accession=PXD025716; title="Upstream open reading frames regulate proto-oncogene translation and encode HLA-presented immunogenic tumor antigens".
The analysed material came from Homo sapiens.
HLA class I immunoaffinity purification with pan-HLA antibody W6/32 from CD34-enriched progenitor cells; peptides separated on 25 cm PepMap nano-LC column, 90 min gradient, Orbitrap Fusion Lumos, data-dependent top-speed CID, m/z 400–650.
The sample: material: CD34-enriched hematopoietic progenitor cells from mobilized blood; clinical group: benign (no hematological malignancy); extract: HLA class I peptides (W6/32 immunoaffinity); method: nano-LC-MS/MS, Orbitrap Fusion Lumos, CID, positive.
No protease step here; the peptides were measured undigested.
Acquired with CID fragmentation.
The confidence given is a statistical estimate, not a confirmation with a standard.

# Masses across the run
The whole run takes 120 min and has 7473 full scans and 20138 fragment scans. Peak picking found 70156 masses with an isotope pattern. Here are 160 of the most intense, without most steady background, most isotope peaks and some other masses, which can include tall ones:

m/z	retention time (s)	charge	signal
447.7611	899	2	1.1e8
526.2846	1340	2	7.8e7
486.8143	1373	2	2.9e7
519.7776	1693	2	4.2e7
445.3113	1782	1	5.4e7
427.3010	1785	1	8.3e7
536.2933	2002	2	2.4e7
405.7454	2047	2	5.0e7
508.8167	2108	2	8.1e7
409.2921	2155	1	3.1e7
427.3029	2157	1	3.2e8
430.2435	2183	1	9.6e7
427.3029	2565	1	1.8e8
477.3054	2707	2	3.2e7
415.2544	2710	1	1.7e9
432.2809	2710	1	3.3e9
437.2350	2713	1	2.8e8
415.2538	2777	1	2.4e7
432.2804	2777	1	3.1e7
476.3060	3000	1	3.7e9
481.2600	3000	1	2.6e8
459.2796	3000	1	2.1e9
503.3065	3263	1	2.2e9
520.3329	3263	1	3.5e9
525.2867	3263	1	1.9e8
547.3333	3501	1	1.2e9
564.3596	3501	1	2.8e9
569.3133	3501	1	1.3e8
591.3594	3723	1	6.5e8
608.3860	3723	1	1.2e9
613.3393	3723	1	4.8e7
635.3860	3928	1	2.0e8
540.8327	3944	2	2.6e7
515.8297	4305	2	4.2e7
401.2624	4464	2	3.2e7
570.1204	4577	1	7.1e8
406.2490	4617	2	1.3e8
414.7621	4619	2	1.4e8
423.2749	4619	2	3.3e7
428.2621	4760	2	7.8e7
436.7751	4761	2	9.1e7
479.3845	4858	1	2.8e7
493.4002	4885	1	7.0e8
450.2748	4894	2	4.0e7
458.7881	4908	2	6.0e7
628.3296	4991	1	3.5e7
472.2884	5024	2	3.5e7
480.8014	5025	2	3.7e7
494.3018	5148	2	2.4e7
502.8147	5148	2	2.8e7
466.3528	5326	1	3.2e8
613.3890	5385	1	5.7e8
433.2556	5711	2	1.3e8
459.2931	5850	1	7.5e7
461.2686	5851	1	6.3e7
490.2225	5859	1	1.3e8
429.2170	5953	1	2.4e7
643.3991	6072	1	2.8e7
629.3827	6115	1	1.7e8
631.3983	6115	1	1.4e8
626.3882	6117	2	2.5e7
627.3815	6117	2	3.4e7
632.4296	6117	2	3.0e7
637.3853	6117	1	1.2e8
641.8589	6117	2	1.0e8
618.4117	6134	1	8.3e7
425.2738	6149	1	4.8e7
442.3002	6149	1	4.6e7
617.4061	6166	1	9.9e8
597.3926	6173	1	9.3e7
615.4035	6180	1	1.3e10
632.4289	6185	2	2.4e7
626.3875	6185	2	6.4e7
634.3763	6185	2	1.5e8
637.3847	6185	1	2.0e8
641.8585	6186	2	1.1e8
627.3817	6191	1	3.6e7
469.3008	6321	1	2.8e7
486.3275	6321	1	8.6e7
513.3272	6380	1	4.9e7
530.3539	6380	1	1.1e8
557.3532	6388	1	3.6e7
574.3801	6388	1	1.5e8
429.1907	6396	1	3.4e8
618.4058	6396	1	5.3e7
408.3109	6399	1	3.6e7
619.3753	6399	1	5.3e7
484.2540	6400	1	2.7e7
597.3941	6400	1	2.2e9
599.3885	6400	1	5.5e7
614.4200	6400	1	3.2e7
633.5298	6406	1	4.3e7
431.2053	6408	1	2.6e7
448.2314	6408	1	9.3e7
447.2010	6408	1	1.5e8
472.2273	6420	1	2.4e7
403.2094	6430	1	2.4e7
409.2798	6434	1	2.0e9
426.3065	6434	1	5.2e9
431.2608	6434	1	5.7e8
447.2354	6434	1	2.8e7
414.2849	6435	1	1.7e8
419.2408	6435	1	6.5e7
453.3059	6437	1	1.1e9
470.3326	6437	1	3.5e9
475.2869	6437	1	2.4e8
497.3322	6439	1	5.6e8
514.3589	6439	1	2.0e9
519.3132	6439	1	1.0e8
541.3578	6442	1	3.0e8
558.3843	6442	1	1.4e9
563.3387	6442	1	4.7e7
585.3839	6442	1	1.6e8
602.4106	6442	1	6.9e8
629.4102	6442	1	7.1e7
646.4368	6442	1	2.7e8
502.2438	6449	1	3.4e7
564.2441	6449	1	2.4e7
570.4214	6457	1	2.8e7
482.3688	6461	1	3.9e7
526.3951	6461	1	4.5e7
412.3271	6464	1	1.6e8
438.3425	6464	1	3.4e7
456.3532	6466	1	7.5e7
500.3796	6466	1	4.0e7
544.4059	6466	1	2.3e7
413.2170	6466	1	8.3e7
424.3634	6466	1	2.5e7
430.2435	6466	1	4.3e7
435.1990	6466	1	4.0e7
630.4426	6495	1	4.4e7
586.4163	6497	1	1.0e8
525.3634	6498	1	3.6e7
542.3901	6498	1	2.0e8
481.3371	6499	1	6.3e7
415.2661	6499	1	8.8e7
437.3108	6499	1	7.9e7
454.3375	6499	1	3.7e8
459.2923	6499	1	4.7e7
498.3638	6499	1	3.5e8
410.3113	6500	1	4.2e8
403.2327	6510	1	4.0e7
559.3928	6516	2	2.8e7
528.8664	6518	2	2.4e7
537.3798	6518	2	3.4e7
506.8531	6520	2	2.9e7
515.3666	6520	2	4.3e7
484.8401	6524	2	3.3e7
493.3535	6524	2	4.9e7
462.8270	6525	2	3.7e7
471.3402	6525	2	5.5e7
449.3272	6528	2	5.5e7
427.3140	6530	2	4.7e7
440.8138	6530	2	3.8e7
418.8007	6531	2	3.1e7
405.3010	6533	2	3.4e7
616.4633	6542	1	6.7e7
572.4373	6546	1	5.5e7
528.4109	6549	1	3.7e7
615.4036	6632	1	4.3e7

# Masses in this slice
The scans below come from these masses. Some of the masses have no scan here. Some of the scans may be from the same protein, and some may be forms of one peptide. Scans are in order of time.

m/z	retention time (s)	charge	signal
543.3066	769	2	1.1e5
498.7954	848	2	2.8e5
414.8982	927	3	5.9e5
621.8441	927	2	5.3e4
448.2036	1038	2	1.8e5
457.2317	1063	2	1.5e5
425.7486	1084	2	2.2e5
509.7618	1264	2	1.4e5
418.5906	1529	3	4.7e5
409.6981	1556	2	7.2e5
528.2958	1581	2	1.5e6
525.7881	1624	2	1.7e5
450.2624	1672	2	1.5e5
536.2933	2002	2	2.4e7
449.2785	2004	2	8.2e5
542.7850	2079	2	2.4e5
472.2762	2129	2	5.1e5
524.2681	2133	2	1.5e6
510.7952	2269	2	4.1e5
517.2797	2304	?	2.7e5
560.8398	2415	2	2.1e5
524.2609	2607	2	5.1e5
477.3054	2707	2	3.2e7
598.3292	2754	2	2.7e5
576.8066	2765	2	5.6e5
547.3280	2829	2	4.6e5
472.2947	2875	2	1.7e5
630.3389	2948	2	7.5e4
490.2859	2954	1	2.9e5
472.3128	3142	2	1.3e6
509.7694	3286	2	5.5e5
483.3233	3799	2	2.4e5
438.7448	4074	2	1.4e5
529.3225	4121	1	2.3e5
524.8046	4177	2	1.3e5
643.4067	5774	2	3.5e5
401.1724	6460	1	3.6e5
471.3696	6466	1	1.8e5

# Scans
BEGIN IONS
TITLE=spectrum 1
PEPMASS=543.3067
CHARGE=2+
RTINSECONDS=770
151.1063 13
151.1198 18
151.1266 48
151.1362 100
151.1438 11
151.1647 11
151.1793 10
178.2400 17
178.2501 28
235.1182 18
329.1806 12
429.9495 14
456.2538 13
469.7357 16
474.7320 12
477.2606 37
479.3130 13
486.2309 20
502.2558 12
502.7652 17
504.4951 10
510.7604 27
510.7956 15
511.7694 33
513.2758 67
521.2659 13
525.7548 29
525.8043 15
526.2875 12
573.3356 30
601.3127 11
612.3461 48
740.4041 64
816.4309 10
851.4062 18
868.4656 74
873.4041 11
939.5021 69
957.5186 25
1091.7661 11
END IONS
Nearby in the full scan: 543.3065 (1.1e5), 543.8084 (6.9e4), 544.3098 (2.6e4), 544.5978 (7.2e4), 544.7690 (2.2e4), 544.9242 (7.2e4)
Ranking:
  RINEVQQAK 99%
Protein: Synaptonemal complex central element protein 1 (SYCE1, Q8N0S2)
Fragment annotation: y3-NH3 at 329.1806, y8-H2O++ at 456.2538, b4 at 513.2758, y5 at 573.3356, b5 at 612.3461, b6 at 740.4041, b7 at 868.4656, b8 at 939.5021

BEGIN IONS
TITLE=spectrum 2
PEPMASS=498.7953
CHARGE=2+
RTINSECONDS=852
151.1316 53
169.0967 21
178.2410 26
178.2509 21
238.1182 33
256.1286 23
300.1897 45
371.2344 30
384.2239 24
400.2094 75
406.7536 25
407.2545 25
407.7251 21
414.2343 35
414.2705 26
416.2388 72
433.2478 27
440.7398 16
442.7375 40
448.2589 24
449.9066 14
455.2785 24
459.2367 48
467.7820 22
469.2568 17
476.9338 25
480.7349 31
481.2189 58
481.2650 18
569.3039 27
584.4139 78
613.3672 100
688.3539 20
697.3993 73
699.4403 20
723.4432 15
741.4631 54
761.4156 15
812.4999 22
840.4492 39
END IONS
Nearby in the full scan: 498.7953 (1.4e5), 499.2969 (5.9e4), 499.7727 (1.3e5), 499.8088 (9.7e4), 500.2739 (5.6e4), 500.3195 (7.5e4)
Ranking:
  SPAKGQKPAL 99%
Protein: DNA ligase 1 (LIG1, P18858)
Fragment annotation: b3-H2O at 238.1182, b3 at 256.1286, y3 at 300.1897, y7++ at 371.2344, b4 at 384.2239, y8++ at 406.7536, y8++ isotope at 407.2545, b9++ at 433.2478, y9++ at 455.2785, b6 at 569.3039, y6 at 613.3672, b7 at 697.3993, y7 at 741.4631, y8 at 812.4999

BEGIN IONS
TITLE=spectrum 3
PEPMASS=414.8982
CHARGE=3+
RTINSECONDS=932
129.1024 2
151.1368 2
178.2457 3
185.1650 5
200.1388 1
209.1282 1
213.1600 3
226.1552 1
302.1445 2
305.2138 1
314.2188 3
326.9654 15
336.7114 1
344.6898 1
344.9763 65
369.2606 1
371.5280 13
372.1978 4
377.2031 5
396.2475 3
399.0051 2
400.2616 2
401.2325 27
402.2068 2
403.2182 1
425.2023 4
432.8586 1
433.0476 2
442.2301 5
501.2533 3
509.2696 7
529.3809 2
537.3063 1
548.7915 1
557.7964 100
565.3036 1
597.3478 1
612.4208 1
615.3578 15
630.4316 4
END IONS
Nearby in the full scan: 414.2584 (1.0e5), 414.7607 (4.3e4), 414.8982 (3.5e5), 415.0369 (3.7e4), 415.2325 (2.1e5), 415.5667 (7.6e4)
Ranking:
  KPSEERVREI 99%
Protein: Ribonucleoside-diphosphate reductase subunit M2 (RRM2, P31350) (or a close relative)
Fragment annotation: y3++ at 209.1282, b2 at 226.1552, y5++ at 336.7114, y9+++ at 372.1978, y6++ at 401.2325, b4-NH3 at 425.2023, b4 at 442.2301, y8++ at 509.2696, y9-H2O++ at 548.7915, y9++ at 557.7964

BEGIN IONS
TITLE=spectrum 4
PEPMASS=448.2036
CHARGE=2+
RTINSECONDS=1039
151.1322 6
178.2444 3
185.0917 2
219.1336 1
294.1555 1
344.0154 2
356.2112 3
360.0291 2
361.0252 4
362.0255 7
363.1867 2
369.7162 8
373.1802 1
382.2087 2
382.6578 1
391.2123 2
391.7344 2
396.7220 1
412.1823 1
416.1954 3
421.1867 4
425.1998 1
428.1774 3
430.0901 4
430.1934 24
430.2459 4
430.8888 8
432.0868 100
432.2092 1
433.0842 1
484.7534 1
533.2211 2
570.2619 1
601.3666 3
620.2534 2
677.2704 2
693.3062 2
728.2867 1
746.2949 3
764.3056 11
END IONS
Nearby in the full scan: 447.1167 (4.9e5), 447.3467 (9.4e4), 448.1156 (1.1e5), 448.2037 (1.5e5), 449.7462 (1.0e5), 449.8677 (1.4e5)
Ranking:
  SPSSSSSGSL 90%
Protein: Polycomb group protein ASXL1 (ASXL1, Q8IXJ9)
Fragment annotation: b2 at 185.0917, y2 at 219.1336, y4 at 363.1867, b5-H2O at 428.1774, y5-H2O at 432.2092, b6 at 533.2211, b7 at 620.2534, b8 at 677.2704, y8-H2O at 693.3062, b9-H2O at 746.2949, b9 at 764.3056

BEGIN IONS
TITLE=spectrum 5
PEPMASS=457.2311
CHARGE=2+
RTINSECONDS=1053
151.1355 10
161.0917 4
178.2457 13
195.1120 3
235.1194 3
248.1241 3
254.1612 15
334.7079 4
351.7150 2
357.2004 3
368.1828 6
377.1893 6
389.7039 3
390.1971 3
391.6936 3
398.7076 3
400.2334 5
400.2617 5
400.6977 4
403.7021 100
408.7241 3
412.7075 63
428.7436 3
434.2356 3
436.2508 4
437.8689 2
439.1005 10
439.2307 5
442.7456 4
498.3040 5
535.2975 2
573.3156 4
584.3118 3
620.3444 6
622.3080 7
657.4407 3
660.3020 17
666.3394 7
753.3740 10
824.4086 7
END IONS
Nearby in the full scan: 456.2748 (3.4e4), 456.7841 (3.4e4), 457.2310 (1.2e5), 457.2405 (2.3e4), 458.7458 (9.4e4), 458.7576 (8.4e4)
Ranking:
  RPPPSMSAA 99%
Protein: Serine/arginine repetitive matrix protein 2 (SRRM2, Q9UQ35)
Fragment annotation: y2 at 161.0917, int(PP) at 195.1120, y3 at 248.1241, b2 at 254.1612, b7-H2O++ at 368.1828, b7++ at 377.1893, b8-H2O++ at 403.7021, b8++ at 412.7075, b5 at 535.2975, y7 at 660.3020, b6 at 666.3394, b7 at 753.3740, b8 at 824.4086

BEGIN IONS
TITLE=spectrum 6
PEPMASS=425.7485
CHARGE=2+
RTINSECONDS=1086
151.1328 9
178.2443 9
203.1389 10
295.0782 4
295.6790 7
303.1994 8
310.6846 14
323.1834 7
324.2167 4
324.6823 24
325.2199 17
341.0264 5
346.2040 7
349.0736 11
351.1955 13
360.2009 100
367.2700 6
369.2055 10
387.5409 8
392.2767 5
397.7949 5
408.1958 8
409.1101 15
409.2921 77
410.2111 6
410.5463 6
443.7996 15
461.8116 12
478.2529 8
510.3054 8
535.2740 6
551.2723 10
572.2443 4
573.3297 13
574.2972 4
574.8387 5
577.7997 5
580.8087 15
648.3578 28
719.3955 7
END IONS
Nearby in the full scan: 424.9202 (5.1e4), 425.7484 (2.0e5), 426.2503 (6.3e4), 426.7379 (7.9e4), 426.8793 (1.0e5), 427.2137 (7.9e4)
Ranking:
  SPRHGLAL 99%
Protein: Poly [ADP-ribose] polymerase tankyrase-1 (TNKS, O95271)
Fragment annotation: y2 at 203.1389, b3-H2O at 323.1834, b6++ at 324.6823, b7-H2O++ at 351.1955, b7++ at 360.2009, b4 at 478.2529, y5 at 510.3054, b5 at 535.2740, b6 at 648.3578, b7 at 719.3955

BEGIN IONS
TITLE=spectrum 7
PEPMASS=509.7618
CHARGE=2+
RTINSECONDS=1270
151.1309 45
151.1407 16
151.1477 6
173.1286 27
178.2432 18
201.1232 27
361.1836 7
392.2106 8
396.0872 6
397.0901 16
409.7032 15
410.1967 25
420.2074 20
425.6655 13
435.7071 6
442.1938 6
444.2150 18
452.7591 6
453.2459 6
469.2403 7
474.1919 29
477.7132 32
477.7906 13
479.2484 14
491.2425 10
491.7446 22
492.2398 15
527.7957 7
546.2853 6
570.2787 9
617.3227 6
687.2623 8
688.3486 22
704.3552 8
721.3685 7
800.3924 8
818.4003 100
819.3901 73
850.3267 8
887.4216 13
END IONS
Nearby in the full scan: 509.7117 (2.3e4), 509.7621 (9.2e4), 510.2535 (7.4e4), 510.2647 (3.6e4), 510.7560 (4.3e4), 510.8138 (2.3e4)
Ranking:
  TVNSAREEL 99%
Protein: Lamin-B1 (LMNB1, P20700)
Fragment annotation: a2 at 173.1286, b2 at 201.1232, y7++ at 409.7032, b8++ at 444.2150, y4 at 546.2853, y5 at 617.3227, y6 at 704.3552, y7-H2O at 800.3924, y7 at 818.4003, b8 at 887.4216

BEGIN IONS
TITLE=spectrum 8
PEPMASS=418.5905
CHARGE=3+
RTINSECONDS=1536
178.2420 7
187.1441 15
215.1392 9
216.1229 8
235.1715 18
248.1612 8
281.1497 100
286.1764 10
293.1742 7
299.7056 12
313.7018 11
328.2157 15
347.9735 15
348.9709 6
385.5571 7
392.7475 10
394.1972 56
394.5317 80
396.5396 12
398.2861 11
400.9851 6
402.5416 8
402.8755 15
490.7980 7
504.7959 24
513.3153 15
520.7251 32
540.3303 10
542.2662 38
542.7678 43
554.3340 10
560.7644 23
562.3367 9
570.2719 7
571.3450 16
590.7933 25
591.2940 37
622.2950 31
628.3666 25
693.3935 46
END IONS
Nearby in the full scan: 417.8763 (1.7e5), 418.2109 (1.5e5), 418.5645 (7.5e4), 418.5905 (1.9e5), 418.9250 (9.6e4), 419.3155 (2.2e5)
Ranking:
  RLKDIGPEVVK 99%
Protein: Peroxisomal multifunctional enzyme type 2 (HSD17B4, P51659)
Fragment annotation: y5++ at 286.1764, b5++ at 313.7018, b3 at 398.2861, b9++ at 504.7959, b4 at 513.3153, y10-H2O++ at 540.3303, b10++ at 554.3340, y5 at 571.3450, y6 at 628.3666

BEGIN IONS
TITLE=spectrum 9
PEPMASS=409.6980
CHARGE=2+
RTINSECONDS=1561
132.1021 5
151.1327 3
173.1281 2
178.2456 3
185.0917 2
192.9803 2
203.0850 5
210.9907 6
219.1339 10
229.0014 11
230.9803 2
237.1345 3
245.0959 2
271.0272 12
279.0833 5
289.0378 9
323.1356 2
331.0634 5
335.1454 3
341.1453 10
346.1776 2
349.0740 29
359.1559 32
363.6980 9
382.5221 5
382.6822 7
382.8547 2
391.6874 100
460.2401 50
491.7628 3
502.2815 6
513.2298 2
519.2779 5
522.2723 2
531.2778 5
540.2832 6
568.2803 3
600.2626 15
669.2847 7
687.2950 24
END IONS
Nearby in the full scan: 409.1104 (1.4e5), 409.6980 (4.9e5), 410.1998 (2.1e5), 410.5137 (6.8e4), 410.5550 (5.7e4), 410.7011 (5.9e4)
Ranking:
  SPSSPGSSL 95%
Protein: Poly [ADP-ribose] polymerase tankyrase-1 (TNKS, O95271)
Fragment annotation: y1 at 132.1021, b2 at 185.0917, y2 at 219.1339, b4-H2O at 341.1453, b4 at 359.1559, y5 at 460.2401, b6 at 513.2298, b7 at 600.2626, b8-H2O at 669.2847, b8 at 687.2950

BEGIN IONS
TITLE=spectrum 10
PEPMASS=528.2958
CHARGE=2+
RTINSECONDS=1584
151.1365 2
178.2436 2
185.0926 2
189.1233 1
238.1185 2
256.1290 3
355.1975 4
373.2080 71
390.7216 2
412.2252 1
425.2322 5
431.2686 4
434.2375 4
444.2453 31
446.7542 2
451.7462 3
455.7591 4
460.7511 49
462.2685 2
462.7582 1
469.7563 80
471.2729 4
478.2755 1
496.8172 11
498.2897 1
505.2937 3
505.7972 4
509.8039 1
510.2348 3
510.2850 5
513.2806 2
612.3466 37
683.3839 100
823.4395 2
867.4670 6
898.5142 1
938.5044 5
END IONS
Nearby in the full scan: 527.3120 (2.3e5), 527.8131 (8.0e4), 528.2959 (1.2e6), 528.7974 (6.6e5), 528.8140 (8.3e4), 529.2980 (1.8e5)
Ranking:
  SPRTAVAPSAV 99%
Protein: Serine/arginine repetitive matrix protein 2 (SRRM2, Q9UQ35)
Fragment annotation: b2 at 185.0926, y2 at 189.1233, int(APS-H2O) at 238.1185, int(APS) at 256.1290, y4-H2O at 355.1975, y4 at 373.2080, b8++ at 390.7216, b9-H2O++ at 425.2322, b9++ at 434.2375, y5 at 444.2453, b10-H2O++ at 460.7511, b10++ at 469.7563, b5 at 513.2806, b6 at 612.3466, b7 at 683.3839, b9 at 867.4670, b10 at 938.5044

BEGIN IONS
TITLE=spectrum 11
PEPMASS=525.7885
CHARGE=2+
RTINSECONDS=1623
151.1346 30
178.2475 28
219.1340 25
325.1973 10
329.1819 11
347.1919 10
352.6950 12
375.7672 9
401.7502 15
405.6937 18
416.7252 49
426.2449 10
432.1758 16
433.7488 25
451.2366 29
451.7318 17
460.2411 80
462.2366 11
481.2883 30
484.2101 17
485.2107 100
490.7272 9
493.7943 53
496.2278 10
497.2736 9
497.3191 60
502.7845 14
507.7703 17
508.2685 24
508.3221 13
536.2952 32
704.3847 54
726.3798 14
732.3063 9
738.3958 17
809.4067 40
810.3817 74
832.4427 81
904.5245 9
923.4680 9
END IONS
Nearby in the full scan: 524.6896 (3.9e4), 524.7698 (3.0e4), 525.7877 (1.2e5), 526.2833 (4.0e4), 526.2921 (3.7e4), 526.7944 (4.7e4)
Ranking:
  APRPNPAQSL 99%
Protein: Sperm acrosome developmental regulator (SPACDR, Q8IZ16)
Fragment annotation: y2 at 219.1340, b3 at 325.1973, y3-H2O at 329.1819, y3 at 347.1919, b7++ at 352.6950, b8++ at 416.7252, b9-H2O++ at 451.2366, b9-NH3++ at 451.7318, b9++ at 460.2411, y5-H2O at 497.2736, b5 at 536.2952, b7 at 704.3847, y7 at 726.3798, b8 at 832.4427

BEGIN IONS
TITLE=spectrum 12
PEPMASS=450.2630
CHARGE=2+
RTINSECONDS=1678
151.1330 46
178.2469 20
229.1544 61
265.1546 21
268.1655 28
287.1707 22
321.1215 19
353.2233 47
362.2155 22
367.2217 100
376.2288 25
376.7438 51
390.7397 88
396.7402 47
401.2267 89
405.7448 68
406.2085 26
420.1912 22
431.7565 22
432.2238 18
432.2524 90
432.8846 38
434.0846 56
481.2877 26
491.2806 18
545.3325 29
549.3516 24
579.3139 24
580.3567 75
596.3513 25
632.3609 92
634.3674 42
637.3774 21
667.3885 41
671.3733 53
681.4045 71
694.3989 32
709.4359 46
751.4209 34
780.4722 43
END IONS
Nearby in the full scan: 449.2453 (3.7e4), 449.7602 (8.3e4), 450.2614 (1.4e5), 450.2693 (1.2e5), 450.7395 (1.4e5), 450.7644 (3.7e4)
Ranking:
  GPISTSKPL 80%
  GPISAVAITA 10%
Protein: Cytospin-A (SPECC1L, Q69YQ0), if the peptide is right
Fragment annotation (best match): y2 at 229.1544, b3 at 268.1655, y5 at 545.3325, y6 at 632.3609, b7 at 671.3733

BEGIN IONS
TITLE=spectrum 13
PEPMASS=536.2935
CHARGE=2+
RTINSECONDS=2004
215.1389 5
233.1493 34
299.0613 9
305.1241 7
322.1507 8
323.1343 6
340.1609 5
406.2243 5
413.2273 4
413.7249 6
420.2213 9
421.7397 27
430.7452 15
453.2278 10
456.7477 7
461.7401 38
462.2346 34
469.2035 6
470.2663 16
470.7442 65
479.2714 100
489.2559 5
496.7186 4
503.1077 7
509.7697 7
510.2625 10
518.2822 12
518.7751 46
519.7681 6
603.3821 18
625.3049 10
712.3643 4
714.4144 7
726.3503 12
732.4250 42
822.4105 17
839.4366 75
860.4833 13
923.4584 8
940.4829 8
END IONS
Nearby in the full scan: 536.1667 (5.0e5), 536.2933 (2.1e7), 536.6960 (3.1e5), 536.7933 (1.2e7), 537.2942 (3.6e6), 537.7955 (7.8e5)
Ranking:
  NPQERTLTL 99%
Protein: Heat shock protein HSP 90-beta (HSP90AB1, P08238)
Fragment annotation: y2-H2O at 215.1389, y2 at 233.1493, b3-H2O at 322.1507, b3-NH3 at 323.1343, b3 at 340.1609, b7++ at 420.2213, y7-H2O++ at 421.7397, y7++ at 430.7452, b8-H2O++ at 461.7401, b8-NH3++ at 462.2346, b4 at 469.2035, y8-H2O++ at 470.2663, b8++ at 470.7442, y8++ at 479.2714, y5 at 603.3821, b5 at 625.3049, y6-H2O at 714.4144, b6 at 726.3503, y6 at 732.4250, b7-NH3 at 822.4105, b7 at 839.4366, y7 at 860.4833, b8-NH3 at 923.4584, b8 at 940.4829

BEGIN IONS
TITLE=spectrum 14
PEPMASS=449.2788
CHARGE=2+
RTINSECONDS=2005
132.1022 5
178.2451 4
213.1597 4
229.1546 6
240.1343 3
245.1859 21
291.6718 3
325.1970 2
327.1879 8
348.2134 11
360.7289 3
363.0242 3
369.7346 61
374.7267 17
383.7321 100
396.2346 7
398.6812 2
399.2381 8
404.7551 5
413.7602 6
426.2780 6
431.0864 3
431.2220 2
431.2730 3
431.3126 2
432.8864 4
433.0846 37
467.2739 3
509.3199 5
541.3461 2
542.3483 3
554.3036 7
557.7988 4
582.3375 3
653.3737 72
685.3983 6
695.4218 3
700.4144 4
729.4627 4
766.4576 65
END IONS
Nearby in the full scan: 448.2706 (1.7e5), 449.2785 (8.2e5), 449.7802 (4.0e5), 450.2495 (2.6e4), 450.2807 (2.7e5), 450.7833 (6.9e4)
Ranking:
  APARASVIL 99%
Protein: ATP-binding cassette sub-family F member 3 (ABCF3, Q9NUQ8)
Fragment annotation: y1 at 132.1022, int(VI) at 213.1597, b3 at 240.1343, y2 at 245.1859, int(PAR) at 325.1970, b7++ at 327.1879, b8-H2O++ at 374.7267, b8++ at 383.7321, b4 at 396.2346, y8-H2O++ at 404.7551, y8++ at 413.7602, b5 at 467.2739, b6 at 554.3036, int(PARASV) at 582.3375, b7 at 653.3737, y7 at 729.4627, b8 at 766.4576

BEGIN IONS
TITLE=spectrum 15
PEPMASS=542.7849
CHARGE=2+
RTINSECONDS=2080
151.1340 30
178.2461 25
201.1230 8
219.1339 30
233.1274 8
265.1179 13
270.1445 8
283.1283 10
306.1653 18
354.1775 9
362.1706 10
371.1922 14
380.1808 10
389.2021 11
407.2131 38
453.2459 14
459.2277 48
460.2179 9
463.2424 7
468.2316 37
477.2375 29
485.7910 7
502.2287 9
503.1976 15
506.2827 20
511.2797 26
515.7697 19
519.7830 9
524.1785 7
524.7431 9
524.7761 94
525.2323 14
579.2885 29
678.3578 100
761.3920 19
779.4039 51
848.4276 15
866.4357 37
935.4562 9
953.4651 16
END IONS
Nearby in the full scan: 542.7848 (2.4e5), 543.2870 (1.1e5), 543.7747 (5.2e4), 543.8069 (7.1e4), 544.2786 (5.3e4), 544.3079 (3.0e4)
Ranking:
  SPSHGLVTSSL 99%
Protein: Death domain-associated protein 6 (DAXX, Q9UER7)
Fragment annotation: y2-H2O at 201.1230, y2 at 219.1339, y3 at 306.1653, y4-H2O at 389.2021, y4 at 407.2131, b10-H2O++ at 468.2316, b10++ at 477.2375, y5 at 506.2827, b6 at 579.2885, b7 at 678.3578, b8-H2O at 761.3920, b8 at 779.4039, b9-H2O at 848.4276, b9 at 866.4357, b10-H2O at 935.4562, b10 at 953.4651

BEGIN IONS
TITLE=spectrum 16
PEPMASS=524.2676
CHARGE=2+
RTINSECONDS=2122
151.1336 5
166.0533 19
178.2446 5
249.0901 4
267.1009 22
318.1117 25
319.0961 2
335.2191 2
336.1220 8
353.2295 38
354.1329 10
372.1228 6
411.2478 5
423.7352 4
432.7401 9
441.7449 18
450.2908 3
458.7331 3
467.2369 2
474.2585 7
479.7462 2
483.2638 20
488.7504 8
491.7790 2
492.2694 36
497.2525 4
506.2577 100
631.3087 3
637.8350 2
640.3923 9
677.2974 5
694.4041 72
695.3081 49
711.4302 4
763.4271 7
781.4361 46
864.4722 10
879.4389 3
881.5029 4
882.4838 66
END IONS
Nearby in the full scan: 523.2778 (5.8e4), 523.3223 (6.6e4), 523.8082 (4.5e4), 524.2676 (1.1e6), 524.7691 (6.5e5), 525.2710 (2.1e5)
Ranking: unidentified

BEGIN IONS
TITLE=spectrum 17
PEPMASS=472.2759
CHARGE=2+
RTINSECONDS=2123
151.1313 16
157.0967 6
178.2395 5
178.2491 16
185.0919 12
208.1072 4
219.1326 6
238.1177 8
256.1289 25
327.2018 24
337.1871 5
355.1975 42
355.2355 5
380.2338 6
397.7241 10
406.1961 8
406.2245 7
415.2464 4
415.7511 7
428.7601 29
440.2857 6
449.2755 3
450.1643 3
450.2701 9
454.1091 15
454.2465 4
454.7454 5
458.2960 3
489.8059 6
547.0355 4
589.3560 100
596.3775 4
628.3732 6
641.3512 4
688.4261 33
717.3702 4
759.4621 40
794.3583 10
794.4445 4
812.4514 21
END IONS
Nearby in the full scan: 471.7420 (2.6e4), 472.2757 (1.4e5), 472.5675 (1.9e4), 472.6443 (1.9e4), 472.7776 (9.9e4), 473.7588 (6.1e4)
Ranking:
  SPAVLKSEL 99%
Protein: RNA-binding protein 10 (RBM10, P98175)
Fragment annotation: a2 at 157.0967, b2 at 185.0919, b3-H2O at 238.1177, b3 at 256.1289, a4 at 327.2018, b4-H2O at 337.1871, b4 at 355.1975, y7++ at 380.2338, b8-H2O++ at 397.7241, y8++ at 428.7601, b5-H2O at 450.2701, y5 at 589.3560, b6 at 596.3775, y6 at 688.4261, y7 at 759.4621, b8-H2O at 794.4445, b8 at 812.4514

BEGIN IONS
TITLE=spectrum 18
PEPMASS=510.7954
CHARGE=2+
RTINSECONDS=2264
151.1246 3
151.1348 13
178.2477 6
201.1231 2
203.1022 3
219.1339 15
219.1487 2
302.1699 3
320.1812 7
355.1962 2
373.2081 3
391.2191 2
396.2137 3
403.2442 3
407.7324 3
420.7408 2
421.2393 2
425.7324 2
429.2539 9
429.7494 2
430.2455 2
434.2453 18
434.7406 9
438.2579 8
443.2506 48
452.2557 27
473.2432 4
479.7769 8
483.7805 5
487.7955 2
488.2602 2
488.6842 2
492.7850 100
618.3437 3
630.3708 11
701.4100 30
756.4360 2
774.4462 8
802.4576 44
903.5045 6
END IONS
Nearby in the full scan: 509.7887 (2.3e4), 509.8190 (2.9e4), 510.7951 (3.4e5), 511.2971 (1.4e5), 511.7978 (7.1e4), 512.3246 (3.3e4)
Ranking:
  FVRNLATTV 99%
Protein: Heterogeneous nuclear ribonucleoprotein R (HNRNPR, O43390)
Fragment annotation: y2-H2O at 201.1231, int(TT) at 203.1022, y2 at 219.1339, a2 at 219.1487, y3-H2O at 302.1699, y3 at 320.1812, y4-H2O at 373.2081, y4 at 391.2191, b3 at 403.2442, b8-H2O++ at 443.2506, b8++ at 452.2557, y6 at 618.3437, b5 at 630.3708, b6 at 701.4100, y7-H2O at 756.4360, y7 at 774.4462, b7 at 802.4576, b8 at 903.5045

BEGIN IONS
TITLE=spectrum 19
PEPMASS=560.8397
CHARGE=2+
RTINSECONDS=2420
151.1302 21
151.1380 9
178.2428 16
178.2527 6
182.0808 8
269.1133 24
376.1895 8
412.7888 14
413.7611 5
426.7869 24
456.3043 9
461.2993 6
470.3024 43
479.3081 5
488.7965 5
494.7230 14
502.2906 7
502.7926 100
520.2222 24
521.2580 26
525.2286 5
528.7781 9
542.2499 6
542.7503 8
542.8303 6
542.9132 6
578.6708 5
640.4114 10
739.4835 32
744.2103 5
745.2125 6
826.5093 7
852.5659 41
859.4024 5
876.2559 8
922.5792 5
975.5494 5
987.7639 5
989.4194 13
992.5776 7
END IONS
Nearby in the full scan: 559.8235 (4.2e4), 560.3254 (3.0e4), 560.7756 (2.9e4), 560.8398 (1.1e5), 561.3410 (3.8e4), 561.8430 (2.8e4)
Ranking:
  KIREIVLSY 90%
Protein: CCR4-NOT transcription complex subunit 8 (CNOT8, Q9UFF9)
Fragment annotation: y1 at 182.0808, y2 at 269.1133, b7++ at 426.7869, b8-H2O++ at 461.2993, b8++ at 470.3024, b5 at 640.4114, b6 at 739.4835, b7 at 852.5659, b8-NH3 at 922.5792, y8-NH3 at 975.5494, y8 at 992.5776

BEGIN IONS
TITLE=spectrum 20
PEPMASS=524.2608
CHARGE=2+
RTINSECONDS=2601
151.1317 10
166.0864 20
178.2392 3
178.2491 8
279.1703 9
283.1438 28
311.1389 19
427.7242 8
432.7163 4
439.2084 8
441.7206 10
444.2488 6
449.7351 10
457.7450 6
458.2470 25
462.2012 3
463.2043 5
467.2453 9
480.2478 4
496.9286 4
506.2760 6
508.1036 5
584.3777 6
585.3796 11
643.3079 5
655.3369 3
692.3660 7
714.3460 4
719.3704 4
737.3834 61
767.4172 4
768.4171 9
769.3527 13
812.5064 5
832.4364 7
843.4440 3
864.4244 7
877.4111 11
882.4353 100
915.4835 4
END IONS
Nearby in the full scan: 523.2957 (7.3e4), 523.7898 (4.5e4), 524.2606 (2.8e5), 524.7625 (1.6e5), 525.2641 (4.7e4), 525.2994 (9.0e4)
Ranking:
  FYSNKEIF 90%
Protein: Heat shock protein HSP 90-beta (HSP90AB1, P08238) (or a close relative)
Fragment annotation: y1 at 166.0864, y2 at 279.1703, a2 at 283.1438, b2 at 311.1389, b7-H2O++ at 432.7163, b7++ at 441.7206, y6-H2O at 719.3704, y6 at 737.3834, b6 at 769.3527, b7-H2O at 864.4244, b7 at 882.4353
Probably co-isolated: GIYAYGFEK (2+, m/z 524.26): y4 at 480.2478, y5 at 643.3079, y6 at 714.3460, y7 at 877.4111

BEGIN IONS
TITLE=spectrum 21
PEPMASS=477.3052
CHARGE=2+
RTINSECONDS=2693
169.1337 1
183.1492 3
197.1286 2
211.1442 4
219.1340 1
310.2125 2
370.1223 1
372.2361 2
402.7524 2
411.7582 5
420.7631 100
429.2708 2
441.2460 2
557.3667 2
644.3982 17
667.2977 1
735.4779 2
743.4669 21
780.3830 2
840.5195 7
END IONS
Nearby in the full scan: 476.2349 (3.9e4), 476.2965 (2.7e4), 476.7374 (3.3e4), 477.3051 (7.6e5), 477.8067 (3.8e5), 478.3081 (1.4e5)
Ranking:
  IPVSKPLSL 99%
Protein: Transcription factor NF-E2 45 kDa subunit (NFE2, Q16621)
Fragment annotation: int(PV-CO) at 169.1337, a2 at 183.1492, int(PV) at 197.1286, b2 at 211.1442, y2 at 219.1340, b3 at 310.2125, y7++ at 372.2361, b8-H2O++ at 402.7524, b8++ at 411.7582, y8++ at 420.7631, y4 at 429.2708, y5 at 557.3667, y6 at 644.3982, b7 at 735.4779, y7 at 743.4669, y8 at 840.5195

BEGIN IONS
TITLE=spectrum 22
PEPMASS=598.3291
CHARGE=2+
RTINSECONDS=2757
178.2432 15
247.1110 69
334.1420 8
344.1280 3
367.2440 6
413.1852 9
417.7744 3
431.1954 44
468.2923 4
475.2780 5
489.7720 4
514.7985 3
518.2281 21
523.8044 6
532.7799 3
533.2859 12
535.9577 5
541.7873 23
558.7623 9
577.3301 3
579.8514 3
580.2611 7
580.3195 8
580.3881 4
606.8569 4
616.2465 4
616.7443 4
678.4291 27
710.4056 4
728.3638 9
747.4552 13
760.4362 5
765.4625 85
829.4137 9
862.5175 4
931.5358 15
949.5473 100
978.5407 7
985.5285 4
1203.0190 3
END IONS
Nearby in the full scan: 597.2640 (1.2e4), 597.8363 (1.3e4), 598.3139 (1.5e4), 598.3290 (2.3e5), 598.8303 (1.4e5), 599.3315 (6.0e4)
Ranking:
  IPRTPLSPSPM 99%
Protein: Cytospin-A (SPECC1L, Q69YQ0)
Fragment annotation: y2 at 247.1110, y3 at 334.1420, b3 at 367.2440, y4-H2O at 413.1852, y4 at 431.1954, b4 at 468.2923, b9++ at 475.2780, b10-H2O++ at 514.7985, y5 at 518.2281, b10++ at 523.8044, y10-H2O++ at 532.7799, y10++ at 541.7873, b6 at 678.4291, y7 at 728.3638, b7-H2O at 747.4552, b7 at 765.4625, y8 at 829.4137, b8 at 862.5175, b9-H2O at 931.5358, b9 at 949.5473

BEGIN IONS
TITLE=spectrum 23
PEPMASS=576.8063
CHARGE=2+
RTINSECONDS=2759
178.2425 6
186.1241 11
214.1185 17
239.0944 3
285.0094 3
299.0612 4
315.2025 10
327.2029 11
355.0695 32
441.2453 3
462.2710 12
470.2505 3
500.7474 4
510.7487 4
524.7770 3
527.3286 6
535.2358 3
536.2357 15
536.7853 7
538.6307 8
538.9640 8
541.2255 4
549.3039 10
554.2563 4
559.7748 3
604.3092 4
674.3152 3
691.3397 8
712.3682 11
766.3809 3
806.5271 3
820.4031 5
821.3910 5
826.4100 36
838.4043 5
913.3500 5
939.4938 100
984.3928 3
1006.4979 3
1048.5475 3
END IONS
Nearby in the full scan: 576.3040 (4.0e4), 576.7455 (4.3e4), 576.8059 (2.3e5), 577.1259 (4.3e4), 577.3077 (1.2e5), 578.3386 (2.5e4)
Ranking:
  NVINYSFPAK 99%
Protein: ATP-dependent RNA helicase DDX54 (DDX54, Q8TDD1)
Fragment annotation: a2 at 186.1241, b2 at 214.1185, y3 at 315.2025, b3 at 327.2029, b4 at 441.2453, y4 at 462.2710, y8++ at 470.2505, y5 at 549.3039, b5 at 604.3092, b6-NH3 at 674.3152, b6 at 691.3397, y6 at 712.3682, b7-H2O at 820.4031, y7 at 826.4100, b7 at 838.4043, y8 at 939.4938, b9 at 1006.4979

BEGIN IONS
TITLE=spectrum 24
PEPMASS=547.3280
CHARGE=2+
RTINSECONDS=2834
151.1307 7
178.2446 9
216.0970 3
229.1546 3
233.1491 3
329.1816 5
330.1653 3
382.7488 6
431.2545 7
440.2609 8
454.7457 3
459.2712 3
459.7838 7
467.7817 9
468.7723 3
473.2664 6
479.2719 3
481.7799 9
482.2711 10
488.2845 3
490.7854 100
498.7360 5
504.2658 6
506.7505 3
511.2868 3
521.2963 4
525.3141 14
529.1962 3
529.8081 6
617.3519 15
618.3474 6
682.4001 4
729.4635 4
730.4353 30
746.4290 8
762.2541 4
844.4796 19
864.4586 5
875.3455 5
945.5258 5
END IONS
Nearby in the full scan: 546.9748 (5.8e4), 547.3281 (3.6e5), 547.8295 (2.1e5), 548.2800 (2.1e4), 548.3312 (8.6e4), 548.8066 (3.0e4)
Ranking: no confident match

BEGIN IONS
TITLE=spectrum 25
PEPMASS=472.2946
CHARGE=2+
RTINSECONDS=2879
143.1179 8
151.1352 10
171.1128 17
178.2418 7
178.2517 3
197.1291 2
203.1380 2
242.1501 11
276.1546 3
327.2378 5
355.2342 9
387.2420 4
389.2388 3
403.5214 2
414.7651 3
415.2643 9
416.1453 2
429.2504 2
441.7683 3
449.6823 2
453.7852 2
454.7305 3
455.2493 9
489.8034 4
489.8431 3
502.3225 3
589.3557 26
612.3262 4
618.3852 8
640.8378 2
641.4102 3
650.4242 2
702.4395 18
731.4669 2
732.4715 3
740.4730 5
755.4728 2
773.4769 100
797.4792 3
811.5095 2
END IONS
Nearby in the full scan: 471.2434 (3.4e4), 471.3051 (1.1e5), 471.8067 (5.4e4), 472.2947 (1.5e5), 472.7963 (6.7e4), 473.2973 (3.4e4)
Ranking:
  AVALSILEK 99%
Protein: tRNA-uridine aminocarboxypropyltransferase 2 (DTWD2, Q8NBA8)
Fragment annotation: a2 at 143.1179, b2 at 171.1128, b3 at 242.1501, y2 at 276.1546, a4 at 327.2378, b4 at 355.2342, y7++ at 387.2420, y3 at 389.2388, y4 at 502.3225, y5 at 589.3557, b7-H2O at 650.4242, y6 at 702.4395, y7-H2O at 755.4728, y7 at 773.4769, b8 at 797.4792

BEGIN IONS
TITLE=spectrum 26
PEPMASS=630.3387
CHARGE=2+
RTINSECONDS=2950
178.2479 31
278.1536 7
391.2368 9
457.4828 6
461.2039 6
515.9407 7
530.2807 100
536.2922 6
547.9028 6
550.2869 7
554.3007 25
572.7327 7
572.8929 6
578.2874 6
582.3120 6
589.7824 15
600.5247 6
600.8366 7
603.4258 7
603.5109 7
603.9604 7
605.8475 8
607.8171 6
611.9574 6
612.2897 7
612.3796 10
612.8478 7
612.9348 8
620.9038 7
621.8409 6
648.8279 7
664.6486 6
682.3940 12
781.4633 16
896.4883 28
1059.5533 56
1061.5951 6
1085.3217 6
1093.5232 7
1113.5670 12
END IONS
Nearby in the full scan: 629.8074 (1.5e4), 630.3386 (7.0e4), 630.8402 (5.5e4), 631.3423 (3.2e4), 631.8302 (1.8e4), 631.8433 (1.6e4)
Ranking:
  SIYDVKYLMK 99%
Protein: CCR4-NOT transcription complex subunit 8 (CNOT8, Q9UFF9)
Fragment annotation: y2 at 278.1536, y3 at 391.2368, b4-H2O at 461.2039, y8++ at 530.2807, y4-H2O at 536.2922, a5 at 550.2869, y4 at 554.3007, b5 at 578.2874, y5 at 682.3940, y6 at 781.4633, y7 at 896.4883, y8 at 1059.5533, b9 at 1113.5670

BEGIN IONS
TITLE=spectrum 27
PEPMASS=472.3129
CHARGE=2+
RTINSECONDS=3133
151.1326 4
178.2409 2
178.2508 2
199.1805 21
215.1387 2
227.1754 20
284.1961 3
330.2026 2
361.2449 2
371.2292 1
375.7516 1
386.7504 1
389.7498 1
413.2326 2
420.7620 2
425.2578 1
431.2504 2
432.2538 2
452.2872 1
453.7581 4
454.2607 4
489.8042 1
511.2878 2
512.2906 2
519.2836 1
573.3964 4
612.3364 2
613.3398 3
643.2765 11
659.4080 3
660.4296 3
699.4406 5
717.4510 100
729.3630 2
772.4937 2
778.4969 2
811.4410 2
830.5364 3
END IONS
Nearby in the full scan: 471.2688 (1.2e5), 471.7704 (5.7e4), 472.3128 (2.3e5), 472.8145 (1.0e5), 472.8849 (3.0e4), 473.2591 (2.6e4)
Ranking:
  LLGSVLTIK 95%
Protein: Nuclear receptor-interacting protein 1 (NRIP1, P48552)
Fragment annotation: a2 at 199.1805, int(LT) at 215.1387, b2 at 227.1754, b3 at 284.1961, y3 at 361.2449, b4 at 371.2292, b5-H2O at 452.2872, y5 at 573.3964, y6 at 660.4296, y7-H2O at 699.4406, y7 at 717.4510, y8 at 830.5364
Probably co-isolated: VPQVSTPTL (2+, m/z 471.27): y3 at 330.2026, y4 at 431.2504, b5 at 511.2878, b6 at 612.3364

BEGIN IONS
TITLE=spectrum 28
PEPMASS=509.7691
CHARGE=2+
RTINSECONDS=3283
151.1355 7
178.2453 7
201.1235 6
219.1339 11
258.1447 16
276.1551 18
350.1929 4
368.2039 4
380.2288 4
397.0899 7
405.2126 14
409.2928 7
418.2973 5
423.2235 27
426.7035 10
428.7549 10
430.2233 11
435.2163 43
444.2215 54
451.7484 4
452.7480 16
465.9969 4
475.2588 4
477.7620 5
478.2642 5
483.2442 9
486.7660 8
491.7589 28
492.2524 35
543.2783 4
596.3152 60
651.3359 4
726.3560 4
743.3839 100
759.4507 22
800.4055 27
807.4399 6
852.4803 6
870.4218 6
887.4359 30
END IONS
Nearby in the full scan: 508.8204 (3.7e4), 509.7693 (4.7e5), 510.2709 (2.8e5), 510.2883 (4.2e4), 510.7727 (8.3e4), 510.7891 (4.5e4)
Ranking:
  NPRDLFGSL 99%
Protein: Lipid transferase CIDEB (CIDEB, Q9UHD4)
Fragment annotation: y2-H2O at 201.1235, y2 at 219.1339, y3-H2O at 258.1447, y3 at 276.1551, b3-H2O at 350.1929, b3 at 368.2039, y4-H2O at 405.2126, y4 at 423.2235, b8-H2O++ at 435.2163, b8++ at 444.2215, y8++ at 452.7480, b5 at 596.3152, y6 at 651.3359, b6-NH3 at 726.3560, b6 at 743.3839, b7 at 800.4055, y7 at 807.4399, b8 at 887.4359

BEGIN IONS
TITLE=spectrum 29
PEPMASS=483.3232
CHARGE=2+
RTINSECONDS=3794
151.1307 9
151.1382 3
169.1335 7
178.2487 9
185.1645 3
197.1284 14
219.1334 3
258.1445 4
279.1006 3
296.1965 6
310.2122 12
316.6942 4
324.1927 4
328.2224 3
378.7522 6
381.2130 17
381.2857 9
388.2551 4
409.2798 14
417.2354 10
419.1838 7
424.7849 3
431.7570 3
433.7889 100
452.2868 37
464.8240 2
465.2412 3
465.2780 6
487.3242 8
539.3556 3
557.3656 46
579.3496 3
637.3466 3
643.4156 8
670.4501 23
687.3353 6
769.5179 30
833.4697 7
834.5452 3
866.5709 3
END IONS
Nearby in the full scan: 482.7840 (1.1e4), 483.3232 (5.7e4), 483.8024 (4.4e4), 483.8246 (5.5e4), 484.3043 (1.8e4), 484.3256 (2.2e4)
Ranking:
  VPVLPKISL 99%
Protein: Nuclear pore complex protein Nup153 (NUP153, P49790)
Fragment annotation: a2 at 169.1335, b2 at 197.1284, y2 at 219.1334, b3 at 296.1965, int(PVL) at 310.2122, a4 at 381.2857, b4 at 409.2798, y8-H2O++ at 424.7849, y8++ at 433.7889, y5-H2O at 539.3556, y5 at 557.3656, y6 at 670.4501, y7 at 769.5179, b8 at 834.5452, y8 at 866.5709

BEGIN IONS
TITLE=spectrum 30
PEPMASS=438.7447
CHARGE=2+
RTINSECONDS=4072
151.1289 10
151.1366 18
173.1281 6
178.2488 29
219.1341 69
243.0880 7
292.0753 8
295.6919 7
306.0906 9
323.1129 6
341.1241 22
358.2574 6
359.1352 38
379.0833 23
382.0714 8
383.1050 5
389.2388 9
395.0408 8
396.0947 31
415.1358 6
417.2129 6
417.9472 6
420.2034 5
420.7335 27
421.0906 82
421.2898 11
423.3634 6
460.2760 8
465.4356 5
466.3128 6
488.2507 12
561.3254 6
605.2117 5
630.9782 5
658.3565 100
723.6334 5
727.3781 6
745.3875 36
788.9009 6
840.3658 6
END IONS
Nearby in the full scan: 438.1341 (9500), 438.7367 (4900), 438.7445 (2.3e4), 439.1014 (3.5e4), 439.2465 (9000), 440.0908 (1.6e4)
Ranking:
  APFTAGLSL 99%
Protein: Apolipoprotein L4 (APOL4, Q9BPW4)
Fragment annotation: y2 at 219.1341, y4 at 389.2388, b4 at 417.2129, y5 at 460.2760, b5 at 488.2507, y6 at 561.3254, b7 at 658.3565, b8-H2O at 727.3781, b8 at 745.3875

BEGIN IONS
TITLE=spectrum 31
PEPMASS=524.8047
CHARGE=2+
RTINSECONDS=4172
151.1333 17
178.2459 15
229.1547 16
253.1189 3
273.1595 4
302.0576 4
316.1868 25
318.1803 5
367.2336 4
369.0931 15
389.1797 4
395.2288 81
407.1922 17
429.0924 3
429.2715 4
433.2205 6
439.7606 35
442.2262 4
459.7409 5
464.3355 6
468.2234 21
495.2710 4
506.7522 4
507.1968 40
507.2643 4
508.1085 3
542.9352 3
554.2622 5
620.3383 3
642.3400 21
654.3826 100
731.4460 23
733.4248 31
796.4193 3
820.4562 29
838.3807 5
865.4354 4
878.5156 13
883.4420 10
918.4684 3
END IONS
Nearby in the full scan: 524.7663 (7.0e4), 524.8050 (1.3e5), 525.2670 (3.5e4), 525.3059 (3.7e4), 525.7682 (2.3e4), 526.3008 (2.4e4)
Ranking:
  SPPLPGALSPL 90%
Protein: Paxillin (PXN, P49023)
Fragment annotation: y2 at 229.1547, y3 at 316.1868, a4 at 367.2336, b4 at 395.2288, y4 at 429.2715, b7 at 620.3383, y7 at 654.3826, b8 at 733.4248, b9 at 820.4562
Probably co-isolated: LPFHFPGSF (2+, m/z 524.77): y2 at 253.1189, y4 at 407.1922, b4 at 495.2710, y5 at 554.2622, b5 at 642.3400, b7 at 796.4193, b8 at 883.4420

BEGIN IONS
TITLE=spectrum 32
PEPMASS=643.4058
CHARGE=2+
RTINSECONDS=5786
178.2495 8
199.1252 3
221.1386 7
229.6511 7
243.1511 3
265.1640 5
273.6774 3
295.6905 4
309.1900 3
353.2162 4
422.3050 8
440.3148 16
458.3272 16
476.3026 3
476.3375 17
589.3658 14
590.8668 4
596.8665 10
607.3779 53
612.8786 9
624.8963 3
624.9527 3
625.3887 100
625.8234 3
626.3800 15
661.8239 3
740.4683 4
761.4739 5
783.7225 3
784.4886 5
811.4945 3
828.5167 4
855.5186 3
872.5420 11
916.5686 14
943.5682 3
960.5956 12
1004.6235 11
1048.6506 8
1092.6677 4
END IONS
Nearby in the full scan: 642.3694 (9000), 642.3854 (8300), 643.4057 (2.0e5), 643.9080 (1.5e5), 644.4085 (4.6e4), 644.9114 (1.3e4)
Ranking: unassigned

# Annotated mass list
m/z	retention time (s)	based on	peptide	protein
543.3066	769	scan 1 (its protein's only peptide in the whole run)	RINEVQQAK	SYCE1 (rests on one peptide)
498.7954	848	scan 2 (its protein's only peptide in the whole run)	SPAKGQKPAL	LIG1 (rests on one peptide)
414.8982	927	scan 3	KPSEERVREI	RRM2 (or a close relative)
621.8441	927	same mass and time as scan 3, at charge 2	KPSEERVREI	RRM2 (or a close relative)
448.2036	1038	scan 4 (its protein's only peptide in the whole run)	SPSSSSSGSL	ASXL1 (rests on one peptide)
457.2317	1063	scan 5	RPPPSMSAA	SRRM2
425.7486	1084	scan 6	SPRHGLAL	TNKS
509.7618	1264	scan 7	TVNSAREEL	LMNB1
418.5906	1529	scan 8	RLKDIGPEVVK	HSD17B4
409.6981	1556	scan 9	SPSSPGSSL	TNKS
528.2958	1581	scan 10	SPRTAVAPSAV	SRRM2
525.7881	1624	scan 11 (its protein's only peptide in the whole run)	APRPNPAQSL	SPACDR (rests on one peptide)
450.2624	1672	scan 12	GPISTSKPL (uncertain)	SPECC1L, if the peptide is right
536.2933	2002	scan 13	NPQERTLTL	HSP90AB1
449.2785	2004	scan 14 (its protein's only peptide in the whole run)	APARASVIL	ABCF3 (rests on one peptide)
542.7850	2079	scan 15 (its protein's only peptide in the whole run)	SPSHGLVTSSL	DAXX (rests on one peptide)
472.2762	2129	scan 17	SPAVLKSEL	RBM10
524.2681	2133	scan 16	unassigned	-
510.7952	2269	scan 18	FVRNLATTV	HNRNPR
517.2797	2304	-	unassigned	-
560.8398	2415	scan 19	KIREIVLSY	CNOT8
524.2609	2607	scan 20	FYSNKEIF	HSP90AB1 (or a close relative)
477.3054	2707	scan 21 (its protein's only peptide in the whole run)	IPVSKPLSL	NFE2 (rests on one peptide)
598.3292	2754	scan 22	IPRTPLSPSPM	SPECC1L
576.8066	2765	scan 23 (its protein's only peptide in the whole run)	NVINYSFPAK	DDX54 (rests on one peptide)
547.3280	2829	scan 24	unassigned	-
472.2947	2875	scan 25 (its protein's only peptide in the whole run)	AVALSILEK	DTWD2 (rests on one peptide)
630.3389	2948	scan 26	SIYDVKYLMK	CNOT8
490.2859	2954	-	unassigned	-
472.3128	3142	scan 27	LLGSVLTIK	NRIP1
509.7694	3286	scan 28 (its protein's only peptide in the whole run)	NPRDLFGSL	CIDEB (rests on one peptide)
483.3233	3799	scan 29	VPVLPKISL	NUP153
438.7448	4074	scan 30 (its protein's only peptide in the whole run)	APFTAGLSL	APOL4 (rests on one peptide)
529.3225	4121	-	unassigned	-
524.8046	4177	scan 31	SPPLPGALSPL	PXN
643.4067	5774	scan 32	unassigned	-
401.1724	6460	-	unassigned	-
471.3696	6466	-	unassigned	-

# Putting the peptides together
- Scans 5 and 10: 2 peptides of Serine/arginine repetitive matrix protein 2 (SRRM2, Q9UQ35). These scans cover residues 2194-2202 and 2272-2282 of its 2752 residues.
- Scans 6 and 9: 2 peptides of Poly [ADP-ribose] polymerase tankyrase-1 (TNKS, O95271). These scans cover residues 58-65 and 142-150 of its 1327 residues.
- Scans 13 and 20: 2 peptides of Heat shock protein HSP 90-beta (HSP90AB1, P08238). These scans cover residues 32-39 and 78-86 of its 724 residues. 1 of the peptides could also come from a close relative.
- Scans 19 and 26: 2 peptides of CCR4-NOT transcription complex subunit 8 (CNOT8, Q9UFF9). These scans cover residues 26-34 and 191-200 of its 292 residues.